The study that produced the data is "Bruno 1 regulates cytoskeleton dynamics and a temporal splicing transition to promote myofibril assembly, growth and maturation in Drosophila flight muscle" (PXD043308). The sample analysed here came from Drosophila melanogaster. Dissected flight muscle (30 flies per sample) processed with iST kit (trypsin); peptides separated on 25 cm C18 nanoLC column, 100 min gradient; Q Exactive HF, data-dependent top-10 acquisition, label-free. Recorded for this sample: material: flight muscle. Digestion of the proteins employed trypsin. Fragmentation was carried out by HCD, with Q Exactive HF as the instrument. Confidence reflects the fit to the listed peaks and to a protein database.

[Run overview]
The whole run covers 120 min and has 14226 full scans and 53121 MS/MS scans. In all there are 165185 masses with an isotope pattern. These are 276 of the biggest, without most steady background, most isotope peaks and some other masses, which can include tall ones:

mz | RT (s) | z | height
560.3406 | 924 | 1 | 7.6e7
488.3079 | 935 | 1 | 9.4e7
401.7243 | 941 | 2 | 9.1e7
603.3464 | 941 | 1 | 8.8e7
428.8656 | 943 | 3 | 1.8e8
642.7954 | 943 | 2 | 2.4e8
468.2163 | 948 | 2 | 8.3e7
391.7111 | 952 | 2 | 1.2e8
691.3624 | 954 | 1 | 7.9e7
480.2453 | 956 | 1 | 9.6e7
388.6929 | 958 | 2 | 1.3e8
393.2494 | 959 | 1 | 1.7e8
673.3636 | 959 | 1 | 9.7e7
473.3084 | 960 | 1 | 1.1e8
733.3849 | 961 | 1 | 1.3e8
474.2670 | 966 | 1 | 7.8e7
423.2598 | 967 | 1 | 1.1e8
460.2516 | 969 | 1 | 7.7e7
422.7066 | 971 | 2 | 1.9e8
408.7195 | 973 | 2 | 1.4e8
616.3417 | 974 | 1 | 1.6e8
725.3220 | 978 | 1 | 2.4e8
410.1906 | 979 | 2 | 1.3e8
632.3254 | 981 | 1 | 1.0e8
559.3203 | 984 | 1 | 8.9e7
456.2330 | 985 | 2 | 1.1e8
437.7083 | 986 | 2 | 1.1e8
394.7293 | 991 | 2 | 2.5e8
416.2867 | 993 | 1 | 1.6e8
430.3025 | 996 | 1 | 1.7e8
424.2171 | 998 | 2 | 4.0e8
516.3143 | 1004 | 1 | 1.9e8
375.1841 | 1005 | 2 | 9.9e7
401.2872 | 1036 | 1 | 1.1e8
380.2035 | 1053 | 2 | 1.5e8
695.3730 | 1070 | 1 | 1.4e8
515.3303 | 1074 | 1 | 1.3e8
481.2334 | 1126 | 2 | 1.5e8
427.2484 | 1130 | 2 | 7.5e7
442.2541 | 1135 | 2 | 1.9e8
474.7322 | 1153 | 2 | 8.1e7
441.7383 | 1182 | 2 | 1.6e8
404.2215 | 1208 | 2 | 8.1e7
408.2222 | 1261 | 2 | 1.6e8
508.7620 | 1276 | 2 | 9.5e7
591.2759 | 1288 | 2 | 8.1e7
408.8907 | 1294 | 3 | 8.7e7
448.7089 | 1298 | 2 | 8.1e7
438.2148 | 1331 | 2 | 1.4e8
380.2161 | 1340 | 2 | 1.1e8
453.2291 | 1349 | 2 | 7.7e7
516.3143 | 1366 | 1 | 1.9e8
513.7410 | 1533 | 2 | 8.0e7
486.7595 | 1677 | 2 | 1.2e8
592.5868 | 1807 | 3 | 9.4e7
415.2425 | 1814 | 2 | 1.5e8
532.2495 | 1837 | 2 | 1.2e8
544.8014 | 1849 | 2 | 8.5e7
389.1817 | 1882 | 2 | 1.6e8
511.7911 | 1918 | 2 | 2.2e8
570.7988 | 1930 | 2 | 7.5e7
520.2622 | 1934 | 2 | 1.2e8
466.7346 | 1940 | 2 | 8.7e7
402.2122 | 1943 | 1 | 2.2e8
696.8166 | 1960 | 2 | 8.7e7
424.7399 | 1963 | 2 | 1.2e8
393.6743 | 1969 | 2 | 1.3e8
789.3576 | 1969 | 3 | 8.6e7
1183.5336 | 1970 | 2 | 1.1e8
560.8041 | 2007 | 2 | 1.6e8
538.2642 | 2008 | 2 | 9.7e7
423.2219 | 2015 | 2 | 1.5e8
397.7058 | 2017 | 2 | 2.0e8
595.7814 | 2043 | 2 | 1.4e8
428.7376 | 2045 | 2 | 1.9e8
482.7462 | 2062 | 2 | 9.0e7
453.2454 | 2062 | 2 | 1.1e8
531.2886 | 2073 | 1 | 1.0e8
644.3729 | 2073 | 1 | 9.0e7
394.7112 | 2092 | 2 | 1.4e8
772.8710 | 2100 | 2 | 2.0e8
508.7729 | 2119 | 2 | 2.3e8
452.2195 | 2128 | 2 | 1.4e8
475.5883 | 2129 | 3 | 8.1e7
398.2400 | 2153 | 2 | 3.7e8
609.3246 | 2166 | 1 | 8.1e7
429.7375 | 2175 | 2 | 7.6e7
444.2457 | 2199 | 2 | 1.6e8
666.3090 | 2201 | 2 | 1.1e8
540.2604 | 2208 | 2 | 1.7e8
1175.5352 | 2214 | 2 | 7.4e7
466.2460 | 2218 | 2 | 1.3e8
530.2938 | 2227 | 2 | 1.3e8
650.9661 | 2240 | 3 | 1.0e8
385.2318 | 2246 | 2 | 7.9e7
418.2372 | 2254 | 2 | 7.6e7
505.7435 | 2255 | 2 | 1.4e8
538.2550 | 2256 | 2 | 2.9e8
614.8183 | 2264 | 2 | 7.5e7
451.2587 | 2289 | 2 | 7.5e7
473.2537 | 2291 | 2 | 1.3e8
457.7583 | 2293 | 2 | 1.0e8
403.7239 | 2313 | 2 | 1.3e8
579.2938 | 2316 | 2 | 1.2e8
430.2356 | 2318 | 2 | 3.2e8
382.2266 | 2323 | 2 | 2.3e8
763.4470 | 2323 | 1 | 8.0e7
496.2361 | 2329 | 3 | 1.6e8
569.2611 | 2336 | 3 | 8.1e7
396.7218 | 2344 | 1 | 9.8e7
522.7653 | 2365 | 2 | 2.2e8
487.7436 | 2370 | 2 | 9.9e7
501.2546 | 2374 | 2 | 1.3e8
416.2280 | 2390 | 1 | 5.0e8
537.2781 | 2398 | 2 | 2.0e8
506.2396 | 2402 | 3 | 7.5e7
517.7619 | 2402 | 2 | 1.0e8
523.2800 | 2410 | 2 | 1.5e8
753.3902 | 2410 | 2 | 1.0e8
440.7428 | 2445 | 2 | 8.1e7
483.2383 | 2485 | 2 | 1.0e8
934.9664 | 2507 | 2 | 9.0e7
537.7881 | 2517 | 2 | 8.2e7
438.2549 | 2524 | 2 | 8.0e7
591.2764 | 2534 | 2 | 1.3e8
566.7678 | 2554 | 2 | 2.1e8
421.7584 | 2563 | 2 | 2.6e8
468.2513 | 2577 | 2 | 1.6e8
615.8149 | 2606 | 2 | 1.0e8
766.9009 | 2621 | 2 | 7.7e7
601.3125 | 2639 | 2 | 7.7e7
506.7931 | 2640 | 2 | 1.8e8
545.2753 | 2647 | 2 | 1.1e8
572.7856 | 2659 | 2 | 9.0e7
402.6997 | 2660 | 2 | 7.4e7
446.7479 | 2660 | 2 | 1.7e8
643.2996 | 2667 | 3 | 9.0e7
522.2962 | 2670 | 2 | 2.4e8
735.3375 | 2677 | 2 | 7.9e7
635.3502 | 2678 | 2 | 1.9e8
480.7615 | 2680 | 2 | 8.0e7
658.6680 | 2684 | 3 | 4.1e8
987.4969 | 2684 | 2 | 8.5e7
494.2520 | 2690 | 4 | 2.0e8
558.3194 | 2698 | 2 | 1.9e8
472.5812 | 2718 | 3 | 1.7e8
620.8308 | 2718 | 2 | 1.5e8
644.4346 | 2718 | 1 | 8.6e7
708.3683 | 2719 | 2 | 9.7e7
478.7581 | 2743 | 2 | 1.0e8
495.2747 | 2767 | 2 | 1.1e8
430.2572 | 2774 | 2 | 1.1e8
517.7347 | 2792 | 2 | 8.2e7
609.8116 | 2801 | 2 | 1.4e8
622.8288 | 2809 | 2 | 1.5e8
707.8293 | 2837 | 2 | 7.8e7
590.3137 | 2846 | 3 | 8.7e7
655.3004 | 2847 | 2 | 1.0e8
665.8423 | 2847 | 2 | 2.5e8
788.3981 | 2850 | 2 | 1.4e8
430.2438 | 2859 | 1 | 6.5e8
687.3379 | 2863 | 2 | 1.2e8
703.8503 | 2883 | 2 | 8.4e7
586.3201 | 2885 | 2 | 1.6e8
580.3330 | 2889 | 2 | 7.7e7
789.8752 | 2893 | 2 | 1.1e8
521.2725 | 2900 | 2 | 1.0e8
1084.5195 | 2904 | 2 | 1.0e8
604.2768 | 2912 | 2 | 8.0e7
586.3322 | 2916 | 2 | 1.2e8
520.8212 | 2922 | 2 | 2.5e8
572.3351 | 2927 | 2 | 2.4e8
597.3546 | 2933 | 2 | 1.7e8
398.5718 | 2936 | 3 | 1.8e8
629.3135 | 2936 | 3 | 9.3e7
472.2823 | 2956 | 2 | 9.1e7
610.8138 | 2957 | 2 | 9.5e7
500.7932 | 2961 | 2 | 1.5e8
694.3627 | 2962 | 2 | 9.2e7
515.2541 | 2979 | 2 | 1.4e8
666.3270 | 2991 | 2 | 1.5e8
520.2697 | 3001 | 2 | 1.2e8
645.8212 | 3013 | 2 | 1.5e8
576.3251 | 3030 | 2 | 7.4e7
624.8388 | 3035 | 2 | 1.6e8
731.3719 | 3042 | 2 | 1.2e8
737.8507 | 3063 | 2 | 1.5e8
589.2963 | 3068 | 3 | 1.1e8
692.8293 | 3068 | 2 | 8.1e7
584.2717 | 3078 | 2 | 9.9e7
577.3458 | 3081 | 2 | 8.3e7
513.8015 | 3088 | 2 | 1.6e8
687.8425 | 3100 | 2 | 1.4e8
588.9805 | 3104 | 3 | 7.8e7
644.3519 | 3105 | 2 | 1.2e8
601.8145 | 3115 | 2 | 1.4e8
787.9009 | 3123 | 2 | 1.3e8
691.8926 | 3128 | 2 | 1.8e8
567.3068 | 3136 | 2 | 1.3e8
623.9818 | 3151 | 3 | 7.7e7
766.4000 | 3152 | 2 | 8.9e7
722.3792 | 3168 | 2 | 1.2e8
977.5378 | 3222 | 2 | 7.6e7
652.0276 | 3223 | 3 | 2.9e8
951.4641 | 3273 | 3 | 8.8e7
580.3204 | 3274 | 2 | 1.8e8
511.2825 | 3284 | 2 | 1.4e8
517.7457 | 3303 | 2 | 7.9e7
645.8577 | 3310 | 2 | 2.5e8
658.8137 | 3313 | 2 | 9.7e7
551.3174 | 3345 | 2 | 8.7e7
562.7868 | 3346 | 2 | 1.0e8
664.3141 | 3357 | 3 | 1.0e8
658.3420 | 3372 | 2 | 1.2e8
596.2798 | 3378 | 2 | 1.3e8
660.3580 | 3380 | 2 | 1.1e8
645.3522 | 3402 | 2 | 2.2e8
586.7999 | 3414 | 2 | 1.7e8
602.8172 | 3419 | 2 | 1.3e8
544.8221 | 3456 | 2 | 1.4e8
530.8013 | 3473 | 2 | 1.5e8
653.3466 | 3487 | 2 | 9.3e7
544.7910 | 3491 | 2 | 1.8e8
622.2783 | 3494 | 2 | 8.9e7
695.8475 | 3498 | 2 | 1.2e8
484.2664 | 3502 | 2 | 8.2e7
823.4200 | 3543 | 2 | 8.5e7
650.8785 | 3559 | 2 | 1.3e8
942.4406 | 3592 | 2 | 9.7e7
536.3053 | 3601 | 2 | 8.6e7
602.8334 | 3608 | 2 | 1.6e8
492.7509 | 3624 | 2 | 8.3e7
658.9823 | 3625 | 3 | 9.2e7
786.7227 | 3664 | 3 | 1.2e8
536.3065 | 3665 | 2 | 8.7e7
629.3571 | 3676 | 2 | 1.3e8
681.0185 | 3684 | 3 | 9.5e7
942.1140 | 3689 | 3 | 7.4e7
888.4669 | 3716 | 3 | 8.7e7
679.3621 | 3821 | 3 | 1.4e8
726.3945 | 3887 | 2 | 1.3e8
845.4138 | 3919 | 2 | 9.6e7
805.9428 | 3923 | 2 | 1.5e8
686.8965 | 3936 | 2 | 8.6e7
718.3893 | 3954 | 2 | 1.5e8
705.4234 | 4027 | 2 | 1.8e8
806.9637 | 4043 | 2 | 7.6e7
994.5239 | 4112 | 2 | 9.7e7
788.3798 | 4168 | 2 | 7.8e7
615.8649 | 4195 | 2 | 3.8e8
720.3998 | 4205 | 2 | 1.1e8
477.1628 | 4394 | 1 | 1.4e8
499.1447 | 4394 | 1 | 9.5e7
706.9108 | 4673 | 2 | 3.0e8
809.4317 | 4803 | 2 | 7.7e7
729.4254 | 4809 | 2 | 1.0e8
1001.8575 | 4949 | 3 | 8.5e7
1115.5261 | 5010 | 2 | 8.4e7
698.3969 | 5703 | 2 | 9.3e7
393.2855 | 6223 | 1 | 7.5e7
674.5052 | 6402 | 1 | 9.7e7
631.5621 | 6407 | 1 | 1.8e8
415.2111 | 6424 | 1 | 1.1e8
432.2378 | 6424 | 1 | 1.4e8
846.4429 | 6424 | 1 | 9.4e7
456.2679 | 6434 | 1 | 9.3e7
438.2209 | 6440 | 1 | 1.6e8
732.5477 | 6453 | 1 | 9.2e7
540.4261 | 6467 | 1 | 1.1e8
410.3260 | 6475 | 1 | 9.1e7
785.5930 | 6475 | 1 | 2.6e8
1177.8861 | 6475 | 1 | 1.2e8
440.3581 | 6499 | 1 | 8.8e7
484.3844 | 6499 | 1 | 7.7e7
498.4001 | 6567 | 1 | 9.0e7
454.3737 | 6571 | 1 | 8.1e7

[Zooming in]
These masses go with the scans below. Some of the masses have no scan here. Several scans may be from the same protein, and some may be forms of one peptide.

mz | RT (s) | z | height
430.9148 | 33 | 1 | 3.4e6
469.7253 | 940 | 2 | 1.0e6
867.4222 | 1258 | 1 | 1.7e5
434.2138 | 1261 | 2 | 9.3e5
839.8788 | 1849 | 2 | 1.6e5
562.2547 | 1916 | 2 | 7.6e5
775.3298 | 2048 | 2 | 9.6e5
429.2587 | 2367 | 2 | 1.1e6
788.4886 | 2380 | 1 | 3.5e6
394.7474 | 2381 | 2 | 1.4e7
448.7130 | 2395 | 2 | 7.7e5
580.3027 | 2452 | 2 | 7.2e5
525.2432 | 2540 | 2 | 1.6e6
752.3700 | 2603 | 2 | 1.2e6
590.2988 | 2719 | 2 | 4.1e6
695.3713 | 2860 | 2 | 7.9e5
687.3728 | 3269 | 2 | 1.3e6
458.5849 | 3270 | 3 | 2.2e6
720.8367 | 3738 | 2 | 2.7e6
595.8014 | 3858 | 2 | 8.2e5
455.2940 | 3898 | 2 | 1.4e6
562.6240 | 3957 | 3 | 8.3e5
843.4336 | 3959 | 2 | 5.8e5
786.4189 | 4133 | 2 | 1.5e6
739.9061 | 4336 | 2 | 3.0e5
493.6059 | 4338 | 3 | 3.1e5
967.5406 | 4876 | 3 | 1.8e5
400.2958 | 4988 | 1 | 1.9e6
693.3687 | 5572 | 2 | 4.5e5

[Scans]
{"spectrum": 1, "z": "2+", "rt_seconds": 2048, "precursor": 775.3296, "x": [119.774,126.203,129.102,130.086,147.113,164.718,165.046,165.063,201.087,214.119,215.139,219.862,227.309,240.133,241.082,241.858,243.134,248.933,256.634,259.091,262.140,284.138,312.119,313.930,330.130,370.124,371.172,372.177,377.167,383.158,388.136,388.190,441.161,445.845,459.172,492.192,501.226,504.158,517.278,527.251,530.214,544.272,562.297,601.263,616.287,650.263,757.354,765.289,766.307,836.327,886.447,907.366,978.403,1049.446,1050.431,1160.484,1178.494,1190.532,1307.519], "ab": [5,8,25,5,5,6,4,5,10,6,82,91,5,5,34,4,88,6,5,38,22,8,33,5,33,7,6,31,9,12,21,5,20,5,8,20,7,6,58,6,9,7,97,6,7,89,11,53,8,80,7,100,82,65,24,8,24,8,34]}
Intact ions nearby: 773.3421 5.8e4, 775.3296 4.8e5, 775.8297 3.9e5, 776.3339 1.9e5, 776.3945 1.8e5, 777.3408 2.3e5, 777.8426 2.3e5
Ion assignments: 129.102 y1-H2O; 130.086 y1-NH3; 147.113 y1; 201.087 EA internal; 214.119 AAA internal; 215.139 a2; 241.082 EE-H2O internal; 243.134 b2; 259.091 EE internal; 262.140 y2; 312.119 EEA-H2O internal; 330.130 EEA internal; 370.124 EEE-H2O internal; 372.177 b3; 377.167 y3; 388.136 EEE internal; 459.172 EEEA internal; 492.192 y4; 650.263 y6; 765.289 y7; 836.327 y8; 907.366 y9; 978.403 y10; 1049.446 y11; 1178.494 y12; 1307.519 y13
Candidate: IEEEAAAADGTDDDK
Confidence: very strong, 99%
From: Density-regulated protein homolog (DENR, Q9VX98)

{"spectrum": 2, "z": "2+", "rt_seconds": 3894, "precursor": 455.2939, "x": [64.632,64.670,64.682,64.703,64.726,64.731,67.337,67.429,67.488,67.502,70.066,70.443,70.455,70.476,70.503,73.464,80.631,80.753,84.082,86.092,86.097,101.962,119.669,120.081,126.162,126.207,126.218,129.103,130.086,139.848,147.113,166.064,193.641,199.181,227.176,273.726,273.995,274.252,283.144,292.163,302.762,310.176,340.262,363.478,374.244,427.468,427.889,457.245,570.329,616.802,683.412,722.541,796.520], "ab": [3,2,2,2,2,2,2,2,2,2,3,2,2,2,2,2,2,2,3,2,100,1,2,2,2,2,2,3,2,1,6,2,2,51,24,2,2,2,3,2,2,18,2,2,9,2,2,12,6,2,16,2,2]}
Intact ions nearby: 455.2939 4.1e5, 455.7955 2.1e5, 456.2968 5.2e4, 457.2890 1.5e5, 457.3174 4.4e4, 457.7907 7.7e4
Ion assignments: 84.082 Imm-K-NH3; 86.097 Imm-L/I; 120.081 Imm-F; 129.103 y1-H2O; 130.086 y1-NH3; 147.113 y1; 199.181 a2; 227.176 b2; 310.176 y2; 340.262 b3; 374.244 LLF internal; 457.245 y3; 570.329 y4; 683.412 y5
Candidate: IILLFYK
Confidence: very strong, 99%
From: Protein krasavietz (kra, Q9VNE2)

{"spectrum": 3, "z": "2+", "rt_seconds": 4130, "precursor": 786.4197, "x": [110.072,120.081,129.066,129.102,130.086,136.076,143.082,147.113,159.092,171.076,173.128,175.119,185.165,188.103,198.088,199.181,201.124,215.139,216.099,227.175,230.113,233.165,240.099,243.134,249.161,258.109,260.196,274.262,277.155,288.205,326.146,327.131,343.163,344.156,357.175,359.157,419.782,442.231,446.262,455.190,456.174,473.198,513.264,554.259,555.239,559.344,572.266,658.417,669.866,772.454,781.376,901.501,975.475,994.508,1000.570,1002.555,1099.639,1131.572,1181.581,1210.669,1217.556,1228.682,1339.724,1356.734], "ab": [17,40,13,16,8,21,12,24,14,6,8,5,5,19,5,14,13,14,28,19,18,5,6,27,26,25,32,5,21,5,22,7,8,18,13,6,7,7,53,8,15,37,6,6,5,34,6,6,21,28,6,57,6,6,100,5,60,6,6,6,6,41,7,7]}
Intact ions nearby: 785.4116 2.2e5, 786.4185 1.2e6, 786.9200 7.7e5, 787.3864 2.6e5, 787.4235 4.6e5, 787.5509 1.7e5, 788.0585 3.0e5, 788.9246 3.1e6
Ion assignments: 129.102 y1-H2O; 130.086 y1-NH3; 147.113 y1; 188.103 a2; 198.088 b2-H2O; 215.139 EL-CO internal; 216.099 b2; 230.113 TQ internal; 240.099 QE-H2O internal; 243.134 EL internal; 258.109 QE internal; 260.196 y2; 326.146 b3-H2O; 327.131 b3-NH3; 343.163 VEN internal; 344.156 b3; 357.175 QEV internal; 359.157 TQE internal; 442.231 VVEN internal; 446.262 y4; 455.190 b4-H2O; 456.174 b4-NH3; 473.198 b4; 554.259 b5-H2O; 555.239 b5-NH3; 559.344 y5; 572.266 b5; 658.417 y6; 669.866 y12-H2O++; 772.454 y7; 901.501 y8; 1000.570 y9; 1099.639 y10; 1210.669 y11-H2O; 1228.682 y11; 1339.724 y12-NH3; 1356.734 y12
Candidate: NTQEVVENVIGELK
Confidence: very strong, 99%
From: AT21416p (Past1, Q8T8W3)

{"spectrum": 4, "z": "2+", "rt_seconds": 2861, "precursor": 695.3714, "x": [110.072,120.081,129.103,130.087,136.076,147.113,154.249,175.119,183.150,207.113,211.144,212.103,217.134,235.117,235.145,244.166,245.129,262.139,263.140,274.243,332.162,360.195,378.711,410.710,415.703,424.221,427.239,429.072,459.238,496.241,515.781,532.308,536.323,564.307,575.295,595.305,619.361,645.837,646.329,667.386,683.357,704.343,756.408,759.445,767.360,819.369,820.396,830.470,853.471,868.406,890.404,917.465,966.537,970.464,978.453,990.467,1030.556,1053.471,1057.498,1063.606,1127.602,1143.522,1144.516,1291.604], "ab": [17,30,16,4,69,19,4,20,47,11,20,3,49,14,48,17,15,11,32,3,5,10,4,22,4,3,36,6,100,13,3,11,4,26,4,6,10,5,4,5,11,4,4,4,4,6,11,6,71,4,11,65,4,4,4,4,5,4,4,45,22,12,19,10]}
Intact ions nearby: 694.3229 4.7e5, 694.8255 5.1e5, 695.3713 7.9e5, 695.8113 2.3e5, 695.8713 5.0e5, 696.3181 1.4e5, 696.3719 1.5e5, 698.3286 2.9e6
Ion assignments: 110.072 Imm-H; 136.076 Imm-Y; 175.119 y1; 183.150 PL-CO internal; 211.144 PL internal; 235.117 PH internal; 235.145 a2; 245.129 b2-H2O; 263.140 b2; 360.195 b3; 378.711 y6-CH4SO++; 410.710 y6++; 427.239 y7-CH4SO++; 459.238 y7++; 515.781 y8++; 532.308 y9-CH4SO++; 536.323 y4; 564.307 y9++; 619.361 y5-CH4SO; 645.837 y10++; 683.357 y5; 853.471 y7-CH4SO; 917.465 y7; 1030.556 y8; 1063.606 y9-CH4SO; 1127.602 y9
Candidate: VYPLPHM(ox)YVVR
Confidence: very strong, 99%
From: Succinate dehydrogenase [ubiquinone] iron-sulfur subunit, mitochondrial (SdhB, P21914)

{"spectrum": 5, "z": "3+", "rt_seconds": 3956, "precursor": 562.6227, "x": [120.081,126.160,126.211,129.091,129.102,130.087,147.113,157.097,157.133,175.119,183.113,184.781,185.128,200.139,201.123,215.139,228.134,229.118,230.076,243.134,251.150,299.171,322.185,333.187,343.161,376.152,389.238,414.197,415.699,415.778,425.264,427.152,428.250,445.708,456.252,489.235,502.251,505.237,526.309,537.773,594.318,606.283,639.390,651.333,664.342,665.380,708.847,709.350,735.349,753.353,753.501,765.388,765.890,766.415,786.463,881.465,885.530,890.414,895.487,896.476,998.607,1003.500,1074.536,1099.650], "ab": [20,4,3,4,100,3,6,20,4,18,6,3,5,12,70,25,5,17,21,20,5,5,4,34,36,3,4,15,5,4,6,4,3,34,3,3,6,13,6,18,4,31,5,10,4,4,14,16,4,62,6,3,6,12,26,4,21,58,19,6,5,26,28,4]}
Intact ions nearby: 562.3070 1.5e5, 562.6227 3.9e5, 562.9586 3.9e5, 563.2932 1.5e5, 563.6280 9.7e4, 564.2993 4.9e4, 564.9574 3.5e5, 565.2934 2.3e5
Ion assignments: 120.081 Imm-F; 129.102 a2; 157.097 b2; 157.133 IA-CO internal; 175.119 y1; 185.128 IA internal; 200.139 NI-CO internal; 201.123 LD-CO internal; 228.134 NI internal; 229.118 LD internal; 230.076 DN internal; 251.150 LH internal; 299.171 NIA internal; 322.185 ALH internal; 333.187 y3; 343.161 LDN internal; 414.197 DNIA internal; 445.708 y8++; 502.251 y9++; 505.237 y5; 537.773 y10++; 594.318 y11++; 606.283 y6; 651.333 y12++; 708.847 y13++; 709.350 y13++ isotope; 735.349 y7-H2O; 753.353 y7; 765.388 y14++; 765.890 y14++ isotope; 890.414 y8; 1003.500 y9; 1074.536 y10
Candidate: GVLDNIALHFTGDASR
Confidence: strong, 90%
From: GEO04055p1 (Dmel\CG15012, Q9VZE2)

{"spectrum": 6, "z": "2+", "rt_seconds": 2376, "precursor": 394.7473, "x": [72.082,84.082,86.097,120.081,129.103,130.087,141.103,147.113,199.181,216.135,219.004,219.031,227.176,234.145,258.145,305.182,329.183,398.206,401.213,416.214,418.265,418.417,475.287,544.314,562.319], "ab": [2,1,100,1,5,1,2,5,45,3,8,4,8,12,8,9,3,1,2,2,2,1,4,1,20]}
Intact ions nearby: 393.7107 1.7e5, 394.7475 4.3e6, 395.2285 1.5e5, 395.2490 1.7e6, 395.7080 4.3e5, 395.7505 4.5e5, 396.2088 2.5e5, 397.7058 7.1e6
Ion assignments: 84.082 Imm-K-NH3; 86.097 Imm-L/I; 129.103 y1-H2O; 130.087 y1-NH3; 147.113 y1; 199.181 a2; 216.135 y2-H2O; 227.176 b2; 234.145 y2; 258.145 LSG internal; 305.182 y3; 329.183 SGLA internal; 418.265 y4; 475.287 y5; 544.314 y6-H2O; 562.319 y6
Candidate: LLSGLASK
Confidence: very strong, 99%
From: Succinate dehydrogenase [ubiquinone] iron-sulfur subunit, mitochondrial (SdhB, P21914)

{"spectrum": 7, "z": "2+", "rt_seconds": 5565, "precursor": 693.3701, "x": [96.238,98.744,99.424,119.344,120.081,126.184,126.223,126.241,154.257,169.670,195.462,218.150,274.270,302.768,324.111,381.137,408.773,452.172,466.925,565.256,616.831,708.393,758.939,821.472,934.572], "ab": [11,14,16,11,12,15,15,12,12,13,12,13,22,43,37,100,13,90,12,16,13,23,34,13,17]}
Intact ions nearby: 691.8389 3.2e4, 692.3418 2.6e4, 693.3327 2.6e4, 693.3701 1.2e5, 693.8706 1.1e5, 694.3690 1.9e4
Ion assignments: none
Candidate: no reliable match

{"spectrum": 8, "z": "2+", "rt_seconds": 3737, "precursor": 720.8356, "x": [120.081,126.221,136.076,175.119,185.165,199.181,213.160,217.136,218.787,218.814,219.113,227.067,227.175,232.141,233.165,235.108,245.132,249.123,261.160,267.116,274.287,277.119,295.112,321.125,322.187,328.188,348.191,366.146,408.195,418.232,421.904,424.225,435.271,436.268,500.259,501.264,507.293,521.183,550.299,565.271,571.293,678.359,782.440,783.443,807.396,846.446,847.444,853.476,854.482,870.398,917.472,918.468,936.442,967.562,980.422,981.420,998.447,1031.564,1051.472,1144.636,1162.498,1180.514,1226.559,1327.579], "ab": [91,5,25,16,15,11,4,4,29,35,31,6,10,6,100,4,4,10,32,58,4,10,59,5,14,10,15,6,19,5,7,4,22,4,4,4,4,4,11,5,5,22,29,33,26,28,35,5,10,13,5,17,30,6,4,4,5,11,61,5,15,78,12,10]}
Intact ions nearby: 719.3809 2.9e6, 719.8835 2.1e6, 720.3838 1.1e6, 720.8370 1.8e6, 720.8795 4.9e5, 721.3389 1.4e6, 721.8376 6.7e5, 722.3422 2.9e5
Ion assignments: 120.081 Imm-F; 175.119 y1; 233.165 a2; 249.123 FE-CO internal; 261.160 b2; 277.119 FE internal; 322.187 y2; 435.271 y3; 550.299 y4; 678.359 y5; 807.396 y6; 936.442 y7; 1051.472 y8; 1162.498 y9-H2O; 1180.514 y9; 1327.579 y10
Candidate: LFEDEEQDLFR
Confidence: very strong, 99%
From: AT21416p (Past1, Q8T8W3)

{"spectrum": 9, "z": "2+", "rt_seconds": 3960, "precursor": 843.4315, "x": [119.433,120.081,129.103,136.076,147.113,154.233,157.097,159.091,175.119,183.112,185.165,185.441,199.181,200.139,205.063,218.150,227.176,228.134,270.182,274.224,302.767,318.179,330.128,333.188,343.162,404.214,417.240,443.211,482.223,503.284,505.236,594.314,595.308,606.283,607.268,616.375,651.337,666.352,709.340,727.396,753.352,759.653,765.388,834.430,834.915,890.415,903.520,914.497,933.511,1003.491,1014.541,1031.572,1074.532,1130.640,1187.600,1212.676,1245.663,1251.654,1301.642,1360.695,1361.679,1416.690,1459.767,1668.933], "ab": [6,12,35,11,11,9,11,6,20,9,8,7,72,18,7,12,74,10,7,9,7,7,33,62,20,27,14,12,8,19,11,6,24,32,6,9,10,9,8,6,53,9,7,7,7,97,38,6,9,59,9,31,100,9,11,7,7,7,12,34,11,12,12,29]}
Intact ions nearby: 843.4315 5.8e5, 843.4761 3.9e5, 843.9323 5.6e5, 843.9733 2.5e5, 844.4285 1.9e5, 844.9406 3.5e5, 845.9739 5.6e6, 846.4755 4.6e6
Same neutral mass as scan 5, at another charge and at about the same time. Shared peaks include scan 5's y6, y7, y8, y9, y10, y11++, y12++ and y14++.
Ion assignments: 120.081 Imm-F; 129.103 a2; 157.097 b2; 175.119 y1; 200.139 NI-CO internal; 228.134 NI internal; 270.182 b3; 333.188 y3; 343.162 LDN internal; 482.223 b5-NH3; 505.236 y5; 594.314 y11++; 595.308 b6-NH3; 606.283 y6; 651.337 y12++; 666.352 b7-NH3; 753.352 y7; 765.388 y14++; 834.430 parent-H2O++; 834.915 parent-NH3++; 890.415 y8; 933.511 b9; 1003.491 y9; 1074.532 y10; 1187.600 y11; 1301.642 y12; 1416.690 y13
Candidate: GVLDNIALHFTGDASR
Confidence: very strong, 99%
From: GEO04055p1 (Dmel\CG15012, Q9VZE2)
Likely also present: LLVDDVQSSLLVADAK, 2+, precursor 843.47. Ions: 147.113 y1; 218.150 y2; 227.176 b2; 404.214 y4; 503.284 y5; 903.520 y9; 1031.572 y10; 1130.640 y11; 1245.663 y12; 1360.695 y13; 1459.767 y14

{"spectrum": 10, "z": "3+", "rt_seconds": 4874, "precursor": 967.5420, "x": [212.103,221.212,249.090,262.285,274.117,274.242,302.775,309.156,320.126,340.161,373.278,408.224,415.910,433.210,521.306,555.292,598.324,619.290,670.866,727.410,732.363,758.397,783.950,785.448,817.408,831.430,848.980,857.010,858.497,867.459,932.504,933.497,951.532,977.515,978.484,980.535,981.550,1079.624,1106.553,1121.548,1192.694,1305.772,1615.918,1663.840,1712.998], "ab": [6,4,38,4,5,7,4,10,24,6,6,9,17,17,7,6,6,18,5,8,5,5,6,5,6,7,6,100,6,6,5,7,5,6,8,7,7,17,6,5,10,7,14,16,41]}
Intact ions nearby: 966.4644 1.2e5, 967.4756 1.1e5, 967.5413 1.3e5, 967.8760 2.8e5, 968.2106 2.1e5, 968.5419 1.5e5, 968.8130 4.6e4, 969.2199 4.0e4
Ion assignments: 212.103 PN internal; 249.090 b2; 309.156 PPN internal; 320.126 b3; 373.278 y3; 408.224 VPPN internal; 433.210 b4; 521.306 PPNVL internal; 555.292 b5-CH4SO; 619.290 b5; 732.363 b6; 831.430 b7; 857.010 y15++; 867.459 y7; 980.535 y8; 1079.624 y9; 1192.694 y10; 1305.772 y11; 1615.918 y14; 1712.998 y15
Candidate: M(ox)TALWLVNGSVPPNVLLVLNNEHLIK
Confidence: very strong, 99%
From: Protein krasavietz (kra, Q9VNE2)

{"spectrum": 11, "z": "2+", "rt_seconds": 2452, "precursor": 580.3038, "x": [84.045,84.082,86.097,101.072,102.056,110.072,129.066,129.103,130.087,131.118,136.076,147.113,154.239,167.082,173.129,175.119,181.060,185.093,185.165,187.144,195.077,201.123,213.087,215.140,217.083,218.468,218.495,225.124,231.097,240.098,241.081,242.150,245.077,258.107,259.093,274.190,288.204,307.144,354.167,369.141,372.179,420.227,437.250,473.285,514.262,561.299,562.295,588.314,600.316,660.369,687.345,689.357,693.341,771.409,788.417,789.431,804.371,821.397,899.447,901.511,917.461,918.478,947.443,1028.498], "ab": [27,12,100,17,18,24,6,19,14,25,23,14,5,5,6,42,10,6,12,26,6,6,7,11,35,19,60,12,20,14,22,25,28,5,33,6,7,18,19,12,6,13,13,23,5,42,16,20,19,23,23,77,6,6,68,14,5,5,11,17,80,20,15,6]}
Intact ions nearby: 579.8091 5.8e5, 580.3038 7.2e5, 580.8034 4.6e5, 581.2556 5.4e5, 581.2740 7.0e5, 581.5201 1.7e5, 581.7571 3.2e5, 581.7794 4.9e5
Ion assignments: 84.045 Imm-E-H2O; 86.097 Imm-L/I; 101.072 Imm-Q; 102.056 a1; 175.119 y1; 231.097 a2; 241.081 b2-H2O; 259.093 b2; 274.190 y2; 354.167 b3-H2O; 372.179 b3; 473.285 y4; 588.314 y5; 689.357 y6; 771.409 y7-NH3; 788.417 y7; 901.511 y8
Candidate: EELVTDQAVR
Confidence: very strong, 99%
From: Protein krasavietz (kra, Q9VNE2)

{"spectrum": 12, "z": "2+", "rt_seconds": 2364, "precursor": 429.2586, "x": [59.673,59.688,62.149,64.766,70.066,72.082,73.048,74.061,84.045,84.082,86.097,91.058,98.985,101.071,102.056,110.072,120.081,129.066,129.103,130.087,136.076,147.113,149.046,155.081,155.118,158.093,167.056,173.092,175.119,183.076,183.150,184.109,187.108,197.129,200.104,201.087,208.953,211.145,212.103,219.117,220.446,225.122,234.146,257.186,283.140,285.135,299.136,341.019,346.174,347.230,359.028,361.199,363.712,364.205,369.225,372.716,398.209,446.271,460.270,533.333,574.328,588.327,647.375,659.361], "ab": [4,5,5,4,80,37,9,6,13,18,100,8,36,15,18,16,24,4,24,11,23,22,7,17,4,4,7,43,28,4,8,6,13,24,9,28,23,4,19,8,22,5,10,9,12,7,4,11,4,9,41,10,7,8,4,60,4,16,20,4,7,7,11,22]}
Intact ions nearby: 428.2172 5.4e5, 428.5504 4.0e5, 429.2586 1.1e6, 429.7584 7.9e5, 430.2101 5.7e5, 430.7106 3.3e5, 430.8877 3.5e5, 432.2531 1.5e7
Ion assignments: 70.066 Imm-P; 72.082 Imm-V; 84.082 Imm-K-NH3; 86.097 Imm-L/I; 129.103 y1-H2O; 130.087 y1-NH3; 147.113 y1; 183.150 a2; 211.145 b2; 234.146 y2; 299.136 PNS internal; 347.230 y3; 363.712 y7-H2O++; 364.205 y7-NH3++; 372.716 y7++; 533.333 y5; 647.375 y6
Candidate: LPNSVLSK
Confidence: very strong, 99%
From: AT21416p (Past1, Q8T8W3)

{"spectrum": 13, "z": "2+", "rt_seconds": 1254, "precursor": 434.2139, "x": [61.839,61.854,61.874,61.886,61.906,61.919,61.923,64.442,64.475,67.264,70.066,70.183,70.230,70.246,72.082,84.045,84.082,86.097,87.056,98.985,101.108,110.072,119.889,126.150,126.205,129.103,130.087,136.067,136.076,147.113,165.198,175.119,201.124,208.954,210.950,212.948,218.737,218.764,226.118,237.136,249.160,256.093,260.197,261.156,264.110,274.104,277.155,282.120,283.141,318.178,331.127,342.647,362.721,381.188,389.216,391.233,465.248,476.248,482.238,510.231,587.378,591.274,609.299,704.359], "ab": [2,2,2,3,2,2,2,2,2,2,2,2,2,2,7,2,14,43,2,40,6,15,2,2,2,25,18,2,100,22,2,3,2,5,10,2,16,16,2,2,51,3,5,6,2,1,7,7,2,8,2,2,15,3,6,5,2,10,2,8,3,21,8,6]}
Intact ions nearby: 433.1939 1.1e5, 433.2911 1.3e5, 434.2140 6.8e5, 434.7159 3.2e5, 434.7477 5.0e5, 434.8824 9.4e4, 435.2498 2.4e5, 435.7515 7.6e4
Ion assignments: 84.082 Imm-K-NH3; 86.097 Imm-L/I; 87.056 Imm-N; 101.108 Imm-K; 129.103 y1-H2O; 130.087 y1-NH3; 136.076 Imm-Y; 147.113 y1; 249.160 a2; 256.093 DSA-H2O internal; 261.156 y2; 274.104 DSA internal; 277.155 b2; 318.178 y3; 331.127 DSAG internal; 389.216 y4; 476.248 y5; 591.274 y6; 704.359 y7
Candidate: YLDSAGNK
Confidence: very strong, 99%
From: Protein krasavietz (kra, Q9VNE2)
Likely also present: SGHVEVIK, 2+, precursor 434.75. Ions: 260.197 y2; 282.120 b3; 381.188 b4; 510.231 b5; 587.378 y5; 609.299 b6

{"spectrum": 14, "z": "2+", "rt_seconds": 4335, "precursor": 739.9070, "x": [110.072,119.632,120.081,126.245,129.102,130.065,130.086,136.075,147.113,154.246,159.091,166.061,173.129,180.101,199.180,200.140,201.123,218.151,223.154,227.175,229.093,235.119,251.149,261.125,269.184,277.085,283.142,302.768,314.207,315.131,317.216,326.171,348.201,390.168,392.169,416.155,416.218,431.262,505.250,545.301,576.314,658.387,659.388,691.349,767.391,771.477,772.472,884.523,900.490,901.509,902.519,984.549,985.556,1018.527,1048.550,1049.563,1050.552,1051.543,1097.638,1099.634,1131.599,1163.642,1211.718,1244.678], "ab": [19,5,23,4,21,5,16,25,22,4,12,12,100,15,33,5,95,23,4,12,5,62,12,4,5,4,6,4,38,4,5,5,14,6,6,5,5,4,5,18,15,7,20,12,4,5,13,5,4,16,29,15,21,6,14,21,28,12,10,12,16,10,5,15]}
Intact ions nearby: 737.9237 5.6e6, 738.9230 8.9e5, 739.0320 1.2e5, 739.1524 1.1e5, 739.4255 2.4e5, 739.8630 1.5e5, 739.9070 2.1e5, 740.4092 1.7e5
Ion assignments: 110.072 Imm-H; 129.102 y1-H2O; 130.086 y1-NH3; 147.113 y1; 200.140 y2-H2O; 201.123 y2-NH3; 218.151 y2; 235.119 b2; 314.207 y3-NH3; 348.201 b3; 576.314 b5; 691.349 y6; 1018.527 y9; 1131.599 y10; 1244.678 y11
Candidate: PHLLDIVDNMLAK
Confidence: very strong, 99%
From: AT21416p (Past1, Q8T8W3)

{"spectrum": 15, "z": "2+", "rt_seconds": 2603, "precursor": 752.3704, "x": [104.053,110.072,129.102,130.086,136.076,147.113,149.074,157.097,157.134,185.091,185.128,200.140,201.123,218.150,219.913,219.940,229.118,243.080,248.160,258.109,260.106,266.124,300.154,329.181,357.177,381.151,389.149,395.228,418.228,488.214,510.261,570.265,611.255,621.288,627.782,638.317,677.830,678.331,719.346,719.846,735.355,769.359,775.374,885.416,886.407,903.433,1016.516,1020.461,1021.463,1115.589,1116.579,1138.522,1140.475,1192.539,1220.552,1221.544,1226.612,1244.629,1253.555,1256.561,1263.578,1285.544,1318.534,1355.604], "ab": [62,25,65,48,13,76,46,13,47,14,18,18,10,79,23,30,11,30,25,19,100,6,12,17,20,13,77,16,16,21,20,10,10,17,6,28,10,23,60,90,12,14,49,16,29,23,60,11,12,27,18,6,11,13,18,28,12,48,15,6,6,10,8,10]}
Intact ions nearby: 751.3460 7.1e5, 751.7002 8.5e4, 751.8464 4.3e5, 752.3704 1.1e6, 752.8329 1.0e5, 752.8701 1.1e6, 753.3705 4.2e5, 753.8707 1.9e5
Ion assignments: 104.053 Imm-M; 110.072 Imm-H; 129.102 y1-H2O; 130.086 y1-NH3; 147.113 y1; 201.123 EV-CO internal; 229.118 EV internal; 243.080 b2-NH3; 248.160 y2; 258.109 QE internal; 260.106 b2; 266.124 QH internal; 357.177 QEV internal; 381.151 HQD internal; 389.149 b3; 395.228 y3; 488.214 b4; 510.261 y4; 621.288 y5-NH3; 638.317 y5; 678.331 y11-NH3++; 775.374 y6; 885.416 y7-H2O; 886.407 y7-NH3; 903.433 y7; 1016.516 y8; 1115.589 y9; 1226.612 y10-H2O; 1244.629 y10; 1256.561 b10
Candidate: MQEVLQHQDFTK
Confidence: very strong, 99%
From: AT21416p (Past1, Q8T8W3)

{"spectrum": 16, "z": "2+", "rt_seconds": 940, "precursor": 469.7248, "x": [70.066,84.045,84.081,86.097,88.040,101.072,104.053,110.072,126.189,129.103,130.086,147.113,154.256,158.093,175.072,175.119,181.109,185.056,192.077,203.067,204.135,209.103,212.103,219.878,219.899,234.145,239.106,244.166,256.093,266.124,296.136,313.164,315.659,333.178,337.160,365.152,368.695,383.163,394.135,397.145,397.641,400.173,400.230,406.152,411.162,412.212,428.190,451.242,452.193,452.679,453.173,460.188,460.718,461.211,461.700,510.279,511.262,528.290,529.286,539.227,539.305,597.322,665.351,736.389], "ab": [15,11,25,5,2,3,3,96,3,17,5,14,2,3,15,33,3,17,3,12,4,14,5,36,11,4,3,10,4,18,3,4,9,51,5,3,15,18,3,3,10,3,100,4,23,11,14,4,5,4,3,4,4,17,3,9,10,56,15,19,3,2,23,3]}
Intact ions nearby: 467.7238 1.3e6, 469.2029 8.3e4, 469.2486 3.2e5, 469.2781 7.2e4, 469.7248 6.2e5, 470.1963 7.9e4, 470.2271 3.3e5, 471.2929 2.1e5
Ion assignments: 70.066 Imm-P; 84.045 Imm-Q-NH3; 88.040 a1; 101.072 Imm-Q; 110.072 Imm-H; 158.093 y1-NH3; 175.072 a2; 175.119 y1; 181.109 AH-CO internal; 185.056 b2-H2O; 203.067 b2; 209.103 AH internal; 256.093 b3-H2O; 266.124 HQ internal; 296.136 SAH internal; 333.178 y5++; 337.160 AHQ internal; 368.695 y6++; 400.230 y3; 411.162 b4; 412.212 y7++; 460.718 parent-H2O++; 461.211 parent-NH3++; 510.279 y4-H2O; 511.262 y4-NH3; 528.290 y4; 539.227 b5; 665.351 y5; 736.389 y6
Candidate: DSAHQPQR
Confidence: very strong, 99%
From: 5'-nucleotidase (NT5E-2, Q8SZY4)

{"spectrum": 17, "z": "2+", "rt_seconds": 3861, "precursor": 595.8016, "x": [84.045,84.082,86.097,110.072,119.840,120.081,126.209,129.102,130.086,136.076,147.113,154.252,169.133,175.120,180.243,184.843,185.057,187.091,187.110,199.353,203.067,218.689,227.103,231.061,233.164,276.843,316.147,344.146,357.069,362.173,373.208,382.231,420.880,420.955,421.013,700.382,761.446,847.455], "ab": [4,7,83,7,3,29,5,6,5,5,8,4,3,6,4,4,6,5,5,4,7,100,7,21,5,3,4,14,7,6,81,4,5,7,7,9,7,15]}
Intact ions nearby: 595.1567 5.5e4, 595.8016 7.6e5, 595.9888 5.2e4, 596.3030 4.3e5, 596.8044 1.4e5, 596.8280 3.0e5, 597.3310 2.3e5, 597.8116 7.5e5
Ion assignments: 84.045 Imm-E-H2O; 84.082 Imm-K-NH3; 86.097 Imm-L/I; 120.081 Imm-F; 129.102 y1-H2O; 130.086 y1-NH3; 147.113 y1; 203.067 a2; 227.103 PE internal; 231.061 b2; 316.147 a3; 344.146 b3; 362.173 FDV internal; 373.208 y3; 700.382 y6; 847.455 y7
Candidate: DDLFDVIPEK
Confidence: very strong, 99%
From: Density-regulated protein homolog (DENR, Q9VX98)

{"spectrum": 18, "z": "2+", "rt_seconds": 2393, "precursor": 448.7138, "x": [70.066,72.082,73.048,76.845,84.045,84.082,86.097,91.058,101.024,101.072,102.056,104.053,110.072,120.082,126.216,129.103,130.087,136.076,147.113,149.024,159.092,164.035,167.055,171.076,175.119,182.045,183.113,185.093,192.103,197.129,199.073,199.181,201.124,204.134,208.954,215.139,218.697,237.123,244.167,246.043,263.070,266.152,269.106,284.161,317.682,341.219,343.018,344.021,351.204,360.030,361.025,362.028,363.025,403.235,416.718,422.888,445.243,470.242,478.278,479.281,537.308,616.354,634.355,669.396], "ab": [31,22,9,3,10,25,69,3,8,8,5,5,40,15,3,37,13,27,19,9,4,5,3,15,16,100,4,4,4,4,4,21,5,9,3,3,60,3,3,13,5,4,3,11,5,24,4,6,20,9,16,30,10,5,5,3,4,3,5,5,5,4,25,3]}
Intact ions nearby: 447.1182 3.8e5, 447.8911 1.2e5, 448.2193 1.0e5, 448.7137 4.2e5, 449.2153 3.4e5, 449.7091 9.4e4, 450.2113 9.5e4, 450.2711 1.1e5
Ion assignments: 70.066 Imm-P; 72.082 Imm-V; 84.082 Imm-K-NH3; 104.053 Imm-M; 120.082 Imm-F; 129.103 y1-H2O; 130.087 y1-NH3; 147.113 y1; 199.073 b2-CH4SO; 204.134 y2; 263.070 b2; 266.152 PSV-H2O internal; 284.161 PSV internal; 317.682 y6++; 351.204 y3; 416.718 parent-CH4SO++; 537.308 y5; 634.355 y6
Candidate: DM(ox)PSVFGK
Confidence: very strong, 99%
From: AT21416p (Past1, Q8T8W3)

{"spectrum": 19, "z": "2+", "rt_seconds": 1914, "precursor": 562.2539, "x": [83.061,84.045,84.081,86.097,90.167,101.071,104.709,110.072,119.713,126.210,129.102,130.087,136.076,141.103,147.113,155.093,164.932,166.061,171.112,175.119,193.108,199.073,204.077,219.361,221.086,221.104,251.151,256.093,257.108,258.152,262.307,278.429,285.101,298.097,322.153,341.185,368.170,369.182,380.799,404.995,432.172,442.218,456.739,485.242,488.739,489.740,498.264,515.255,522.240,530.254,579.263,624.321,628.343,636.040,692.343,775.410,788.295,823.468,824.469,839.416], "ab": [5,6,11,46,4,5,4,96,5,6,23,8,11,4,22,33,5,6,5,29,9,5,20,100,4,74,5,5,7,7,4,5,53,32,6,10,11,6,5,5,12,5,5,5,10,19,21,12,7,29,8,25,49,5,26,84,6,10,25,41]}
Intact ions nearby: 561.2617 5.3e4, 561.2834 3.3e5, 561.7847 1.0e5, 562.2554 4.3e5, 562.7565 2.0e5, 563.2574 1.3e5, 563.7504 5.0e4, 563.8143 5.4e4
Ion assignments: 84.045 Imm-E-H2O; 86.097 Imm-L/I; 101.071 Imm-Q; 110.072 Imm-H; 175.119 y1; 221.104 b2-CH4SO; 257.108 a2; 285.101 b2; 322.153 y2; 368.170 b3-CH4SO; 432.172 b3; 456.739 y7-CH4SO++; 488.739 y7++; 530.254 parent-CH4SO++; 579.263 y4; 628.343 y5-CH4SO; 692.343 y5; 775.410 y6-CH4SO; 839.416 y6
Candidate: M(ox)HFLEQM(ox)R
Confidence: very strong, 99%
From: Protein krasavietz (kra, Q9VNE2)

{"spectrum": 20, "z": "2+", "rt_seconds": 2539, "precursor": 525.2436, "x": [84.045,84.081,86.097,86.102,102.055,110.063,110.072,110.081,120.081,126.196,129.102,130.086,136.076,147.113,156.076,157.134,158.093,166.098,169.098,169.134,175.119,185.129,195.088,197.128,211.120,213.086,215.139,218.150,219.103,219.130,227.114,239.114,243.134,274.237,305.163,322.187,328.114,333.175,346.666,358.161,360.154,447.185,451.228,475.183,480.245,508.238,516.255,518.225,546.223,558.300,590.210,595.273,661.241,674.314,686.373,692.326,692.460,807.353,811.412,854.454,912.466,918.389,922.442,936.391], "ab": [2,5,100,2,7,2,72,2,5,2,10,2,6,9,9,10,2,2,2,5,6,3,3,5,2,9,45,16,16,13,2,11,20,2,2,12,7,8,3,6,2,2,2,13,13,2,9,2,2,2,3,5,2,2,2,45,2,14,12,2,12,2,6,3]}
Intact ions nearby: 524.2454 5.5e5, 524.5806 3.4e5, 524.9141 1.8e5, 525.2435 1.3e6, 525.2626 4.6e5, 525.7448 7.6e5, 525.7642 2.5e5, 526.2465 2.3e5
Ion assignments: 84.045 Imm-E-H2O; 84.081 Imm-K-NH3; 86.097 Imm-L/I; 102.055 Imm-E; 120.081 Imm-F; 129.102 y1-H2O; 130.086 y1-NH3; 147.113 y1; 213.086 DP internal; 215.139 a2; 218.150 y2; 243.134 b2; 328.114 DPD internal; 333.175 y3; 346.666 y6++; 358.161 b3; 360.154 PDF internal; 475.183 DPDF internal; 480.245 y4; 546.223 PDFDA internal; 595.273 y5; 674.314 y6-H2O; 692.326 y6; 807.353 y7; 918.389 y8-H2O; 936.391 y8
Candidate: LEDPDFDAK
Confidence: very strong, 99%
From: AT21416p (Past1, Q8T8W3)

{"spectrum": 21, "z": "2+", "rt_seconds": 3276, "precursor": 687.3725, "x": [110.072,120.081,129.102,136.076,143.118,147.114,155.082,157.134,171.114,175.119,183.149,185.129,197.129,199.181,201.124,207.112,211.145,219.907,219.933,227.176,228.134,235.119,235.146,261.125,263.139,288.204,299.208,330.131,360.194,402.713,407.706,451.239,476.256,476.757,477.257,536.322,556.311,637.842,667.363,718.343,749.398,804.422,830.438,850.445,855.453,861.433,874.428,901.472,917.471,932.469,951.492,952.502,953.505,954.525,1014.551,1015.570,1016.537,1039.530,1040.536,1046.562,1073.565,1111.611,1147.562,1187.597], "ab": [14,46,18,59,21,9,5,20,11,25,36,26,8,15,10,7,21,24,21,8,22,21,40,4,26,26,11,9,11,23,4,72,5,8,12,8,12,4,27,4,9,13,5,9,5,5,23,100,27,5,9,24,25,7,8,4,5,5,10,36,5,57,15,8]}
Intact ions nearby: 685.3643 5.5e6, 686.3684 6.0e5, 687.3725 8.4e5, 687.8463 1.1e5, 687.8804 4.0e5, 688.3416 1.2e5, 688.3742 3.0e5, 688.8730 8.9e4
Compared with scan 4, this peptide measures about 16.00 Da lighter. Shared peaks include that scan's b2, b3, y1 and y4. Shifted by that mass, divided by the ion's charge: scan 4's y5 to 667.363, y6++ to 402.713, y7 to 901.472, y7++ to 451.239, y8 to 1014.551.
Ion assignments: 110.072 Imm-H; 136.076 Imm-Y; 175.119 y1; 183.149 PL-CO internal; 211.145 PL internal; 235.119 PH internal; 235.146 a2; 261.125 YP internal; 263.139 b2; 360.194 b3; 402.713 y6++; 451.239 y7++; 536.322 y4; 556.311 y9++; 637.842 y10++; 667.363 y5; 804.422 y6; 901.472 y7; 1014.551 y8; 1111.611 y9
Candidate: VYPLPHMYVVR
Confidence: very strong, 99%
From: Succinate dehydrogenase [ubiquinone] iron-sulfur subunit, mitochondrial (SdhB, P21914)

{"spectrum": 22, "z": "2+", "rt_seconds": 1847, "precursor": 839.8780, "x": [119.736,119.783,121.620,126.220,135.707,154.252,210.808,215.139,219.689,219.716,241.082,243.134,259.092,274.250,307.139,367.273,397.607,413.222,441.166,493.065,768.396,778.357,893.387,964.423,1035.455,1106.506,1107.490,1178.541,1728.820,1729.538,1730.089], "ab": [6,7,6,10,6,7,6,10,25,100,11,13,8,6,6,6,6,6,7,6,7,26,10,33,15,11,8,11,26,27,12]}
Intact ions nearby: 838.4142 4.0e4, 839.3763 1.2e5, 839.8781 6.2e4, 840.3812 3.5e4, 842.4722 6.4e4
Ion assignments: 215.139 a2; 243.134 b2; 778.357 y7; 893.387 y8; 964.423 y9; 1035.455 y10; 1106.506 y11
Candidate: IEEEAAAADGTDDDKK isolated at M+1
Confidence: strong, 90%
From: Density-regulated protein homolog (DENR, Q9VX98)

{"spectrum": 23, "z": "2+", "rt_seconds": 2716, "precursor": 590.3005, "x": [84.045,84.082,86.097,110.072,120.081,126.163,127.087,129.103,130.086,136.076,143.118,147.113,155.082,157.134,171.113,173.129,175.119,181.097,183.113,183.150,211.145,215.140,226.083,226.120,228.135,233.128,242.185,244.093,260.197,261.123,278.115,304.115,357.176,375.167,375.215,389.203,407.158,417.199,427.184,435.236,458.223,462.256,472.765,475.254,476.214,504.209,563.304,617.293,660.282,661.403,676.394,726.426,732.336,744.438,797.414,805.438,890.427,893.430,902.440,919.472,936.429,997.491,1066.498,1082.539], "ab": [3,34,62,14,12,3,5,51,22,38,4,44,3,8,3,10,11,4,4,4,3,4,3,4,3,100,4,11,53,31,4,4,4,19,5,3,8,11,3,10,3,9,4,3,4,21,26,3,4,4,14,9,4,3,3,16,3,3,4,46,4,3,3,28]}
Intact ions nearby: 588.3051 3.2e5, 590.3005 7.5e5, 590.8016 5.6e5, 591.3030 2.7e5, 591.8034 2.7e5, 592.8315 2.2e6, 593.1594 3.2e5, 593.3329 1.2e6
Ion assignments: 84.045 Imm-E-H2O; 84.082 Imm-K-NH3; 86.097 Imm-L/I; 129.103 y1-H2O; 130.086 y1-NH3; 136.076 Imm-Y; 147.113 y1; 215.140 IT internal; 226.083 NE-H2O internal; 233.128 a2; 242.185 y2-H2O; 244.093 NE internal; 260.197 y2; 261.123 b2; 278.115 YN internal; 304.115 TSD internal; 357.176 NEI internal; 375.167 b3; 407.158 YNE internal; 417.199 ITSD internal; 458.223 NEIT internal; 462.256 y4; 476.214 a4; 504.209 b4; 563.304 y5; 617.293 b5; 676.394 y6; 805.438 y7; 902.440 y8-NH3; 919.472 y8; 1082.539 y9
Candidate: PYNEITSDIK
Confidence: very strong, 99%
From: Protein krasavietz (kra, Q9VNE2)

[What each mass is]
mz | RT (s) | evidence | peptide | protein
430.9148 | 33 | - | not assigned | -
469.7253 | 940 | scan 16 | DSAHQPQR | NT5E-2
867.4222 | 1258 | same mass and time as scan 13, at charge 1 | YLDSAGNK | kra
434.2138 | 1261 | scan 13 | YLDSAGNK | kra
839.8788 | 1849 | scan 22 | IEEEAAAADGTDDDKK isolated at M+1 | DENR
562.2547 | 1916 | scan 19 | M(ox)HFLEQM(ox)R | kra
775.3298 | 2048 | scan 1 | IEEEAAAADGTDDDK | DENR
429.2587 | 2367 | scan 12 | LPNSVLSK | Past1
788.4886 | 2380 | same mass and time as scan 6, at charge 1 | LLSGLASK | SdhB
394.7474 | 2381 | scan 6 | LLSGLASK | SdhB
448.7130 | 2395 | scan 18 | DM(ox)PSVFGK | Past1
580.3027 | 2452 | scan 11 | EELVTDQAVR | kra
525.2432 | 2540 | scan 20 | LEDPDFDAK | Past1
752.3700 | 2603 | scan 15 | MQEVLQHQDFTK | Past1
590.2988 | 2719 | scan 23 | PYNEITSDIK | kra
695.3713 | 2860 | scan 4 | VYPLPHM(ox)YVVR | SdhB
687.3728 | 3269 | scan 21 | VYPLPHMYVVR | SdhB
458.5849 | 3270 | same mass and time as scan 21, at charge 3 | VYPLPHMYVVR | SdhB
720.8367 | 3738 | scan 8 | LFEDEEQDLFR | Past1
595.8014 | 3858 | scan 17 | DDLFDVIPEK | DENR
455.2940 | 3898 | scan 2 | IILLFYK | kra
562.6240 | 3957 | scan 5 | GVLDNIALHFTGDASR | GEO04055p1 (Q9VZE2)
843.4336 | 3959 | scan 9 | GVLDNIALHFTGDASR | GEO04055p1 (Q9VZE2)
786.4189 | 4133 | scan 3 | NTQEVVENVIGELK | Past1
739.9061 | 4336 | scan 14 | PHLLDIVDNMLAK | Past1
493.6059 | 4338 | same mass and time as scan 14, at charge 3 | PHLLDIVDNMLAK | Past1
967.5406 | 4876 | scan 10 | M(ox)TALWLVNGSVPPNVLLVLNNEHLIK | kra
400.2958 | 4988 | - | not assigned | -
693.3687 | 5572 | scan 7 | not assigned | -

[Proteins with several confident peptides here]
- Scans 1, 17 and 22: 3 peptides of Density-regulated protein homolog (DENR, Q9VX98). These scans cover residues 68-83 and 162-171 of its 189 residues.
- Scans 2, 10, 11, 13, 19 and 23: 6 peptides of Protein krasavietz (kra, Q9VNE2). These scans cover residues 52-59, 154-179, 271-280, 311-320, 363-369 and 392-399 of its 422 residues.
- Scans 3, 8, 12, 14, 15, 18 and 20: 7 peptides of AT21416p (Past1, Q8T8W3). These scans cover residues 16-29, 53-61, 273-283, 320-327, 362-373, 379-391 and 483-490 of its 540 residues.
- Scans 4, 6 and 21: 2 peptides of Succinate dehydrogenase [ubiquinone] iron-sulfur subunit, mitochondrial (SdhB, P21914). These scans cover residues 134-144 and 278-285 of its 297 residues.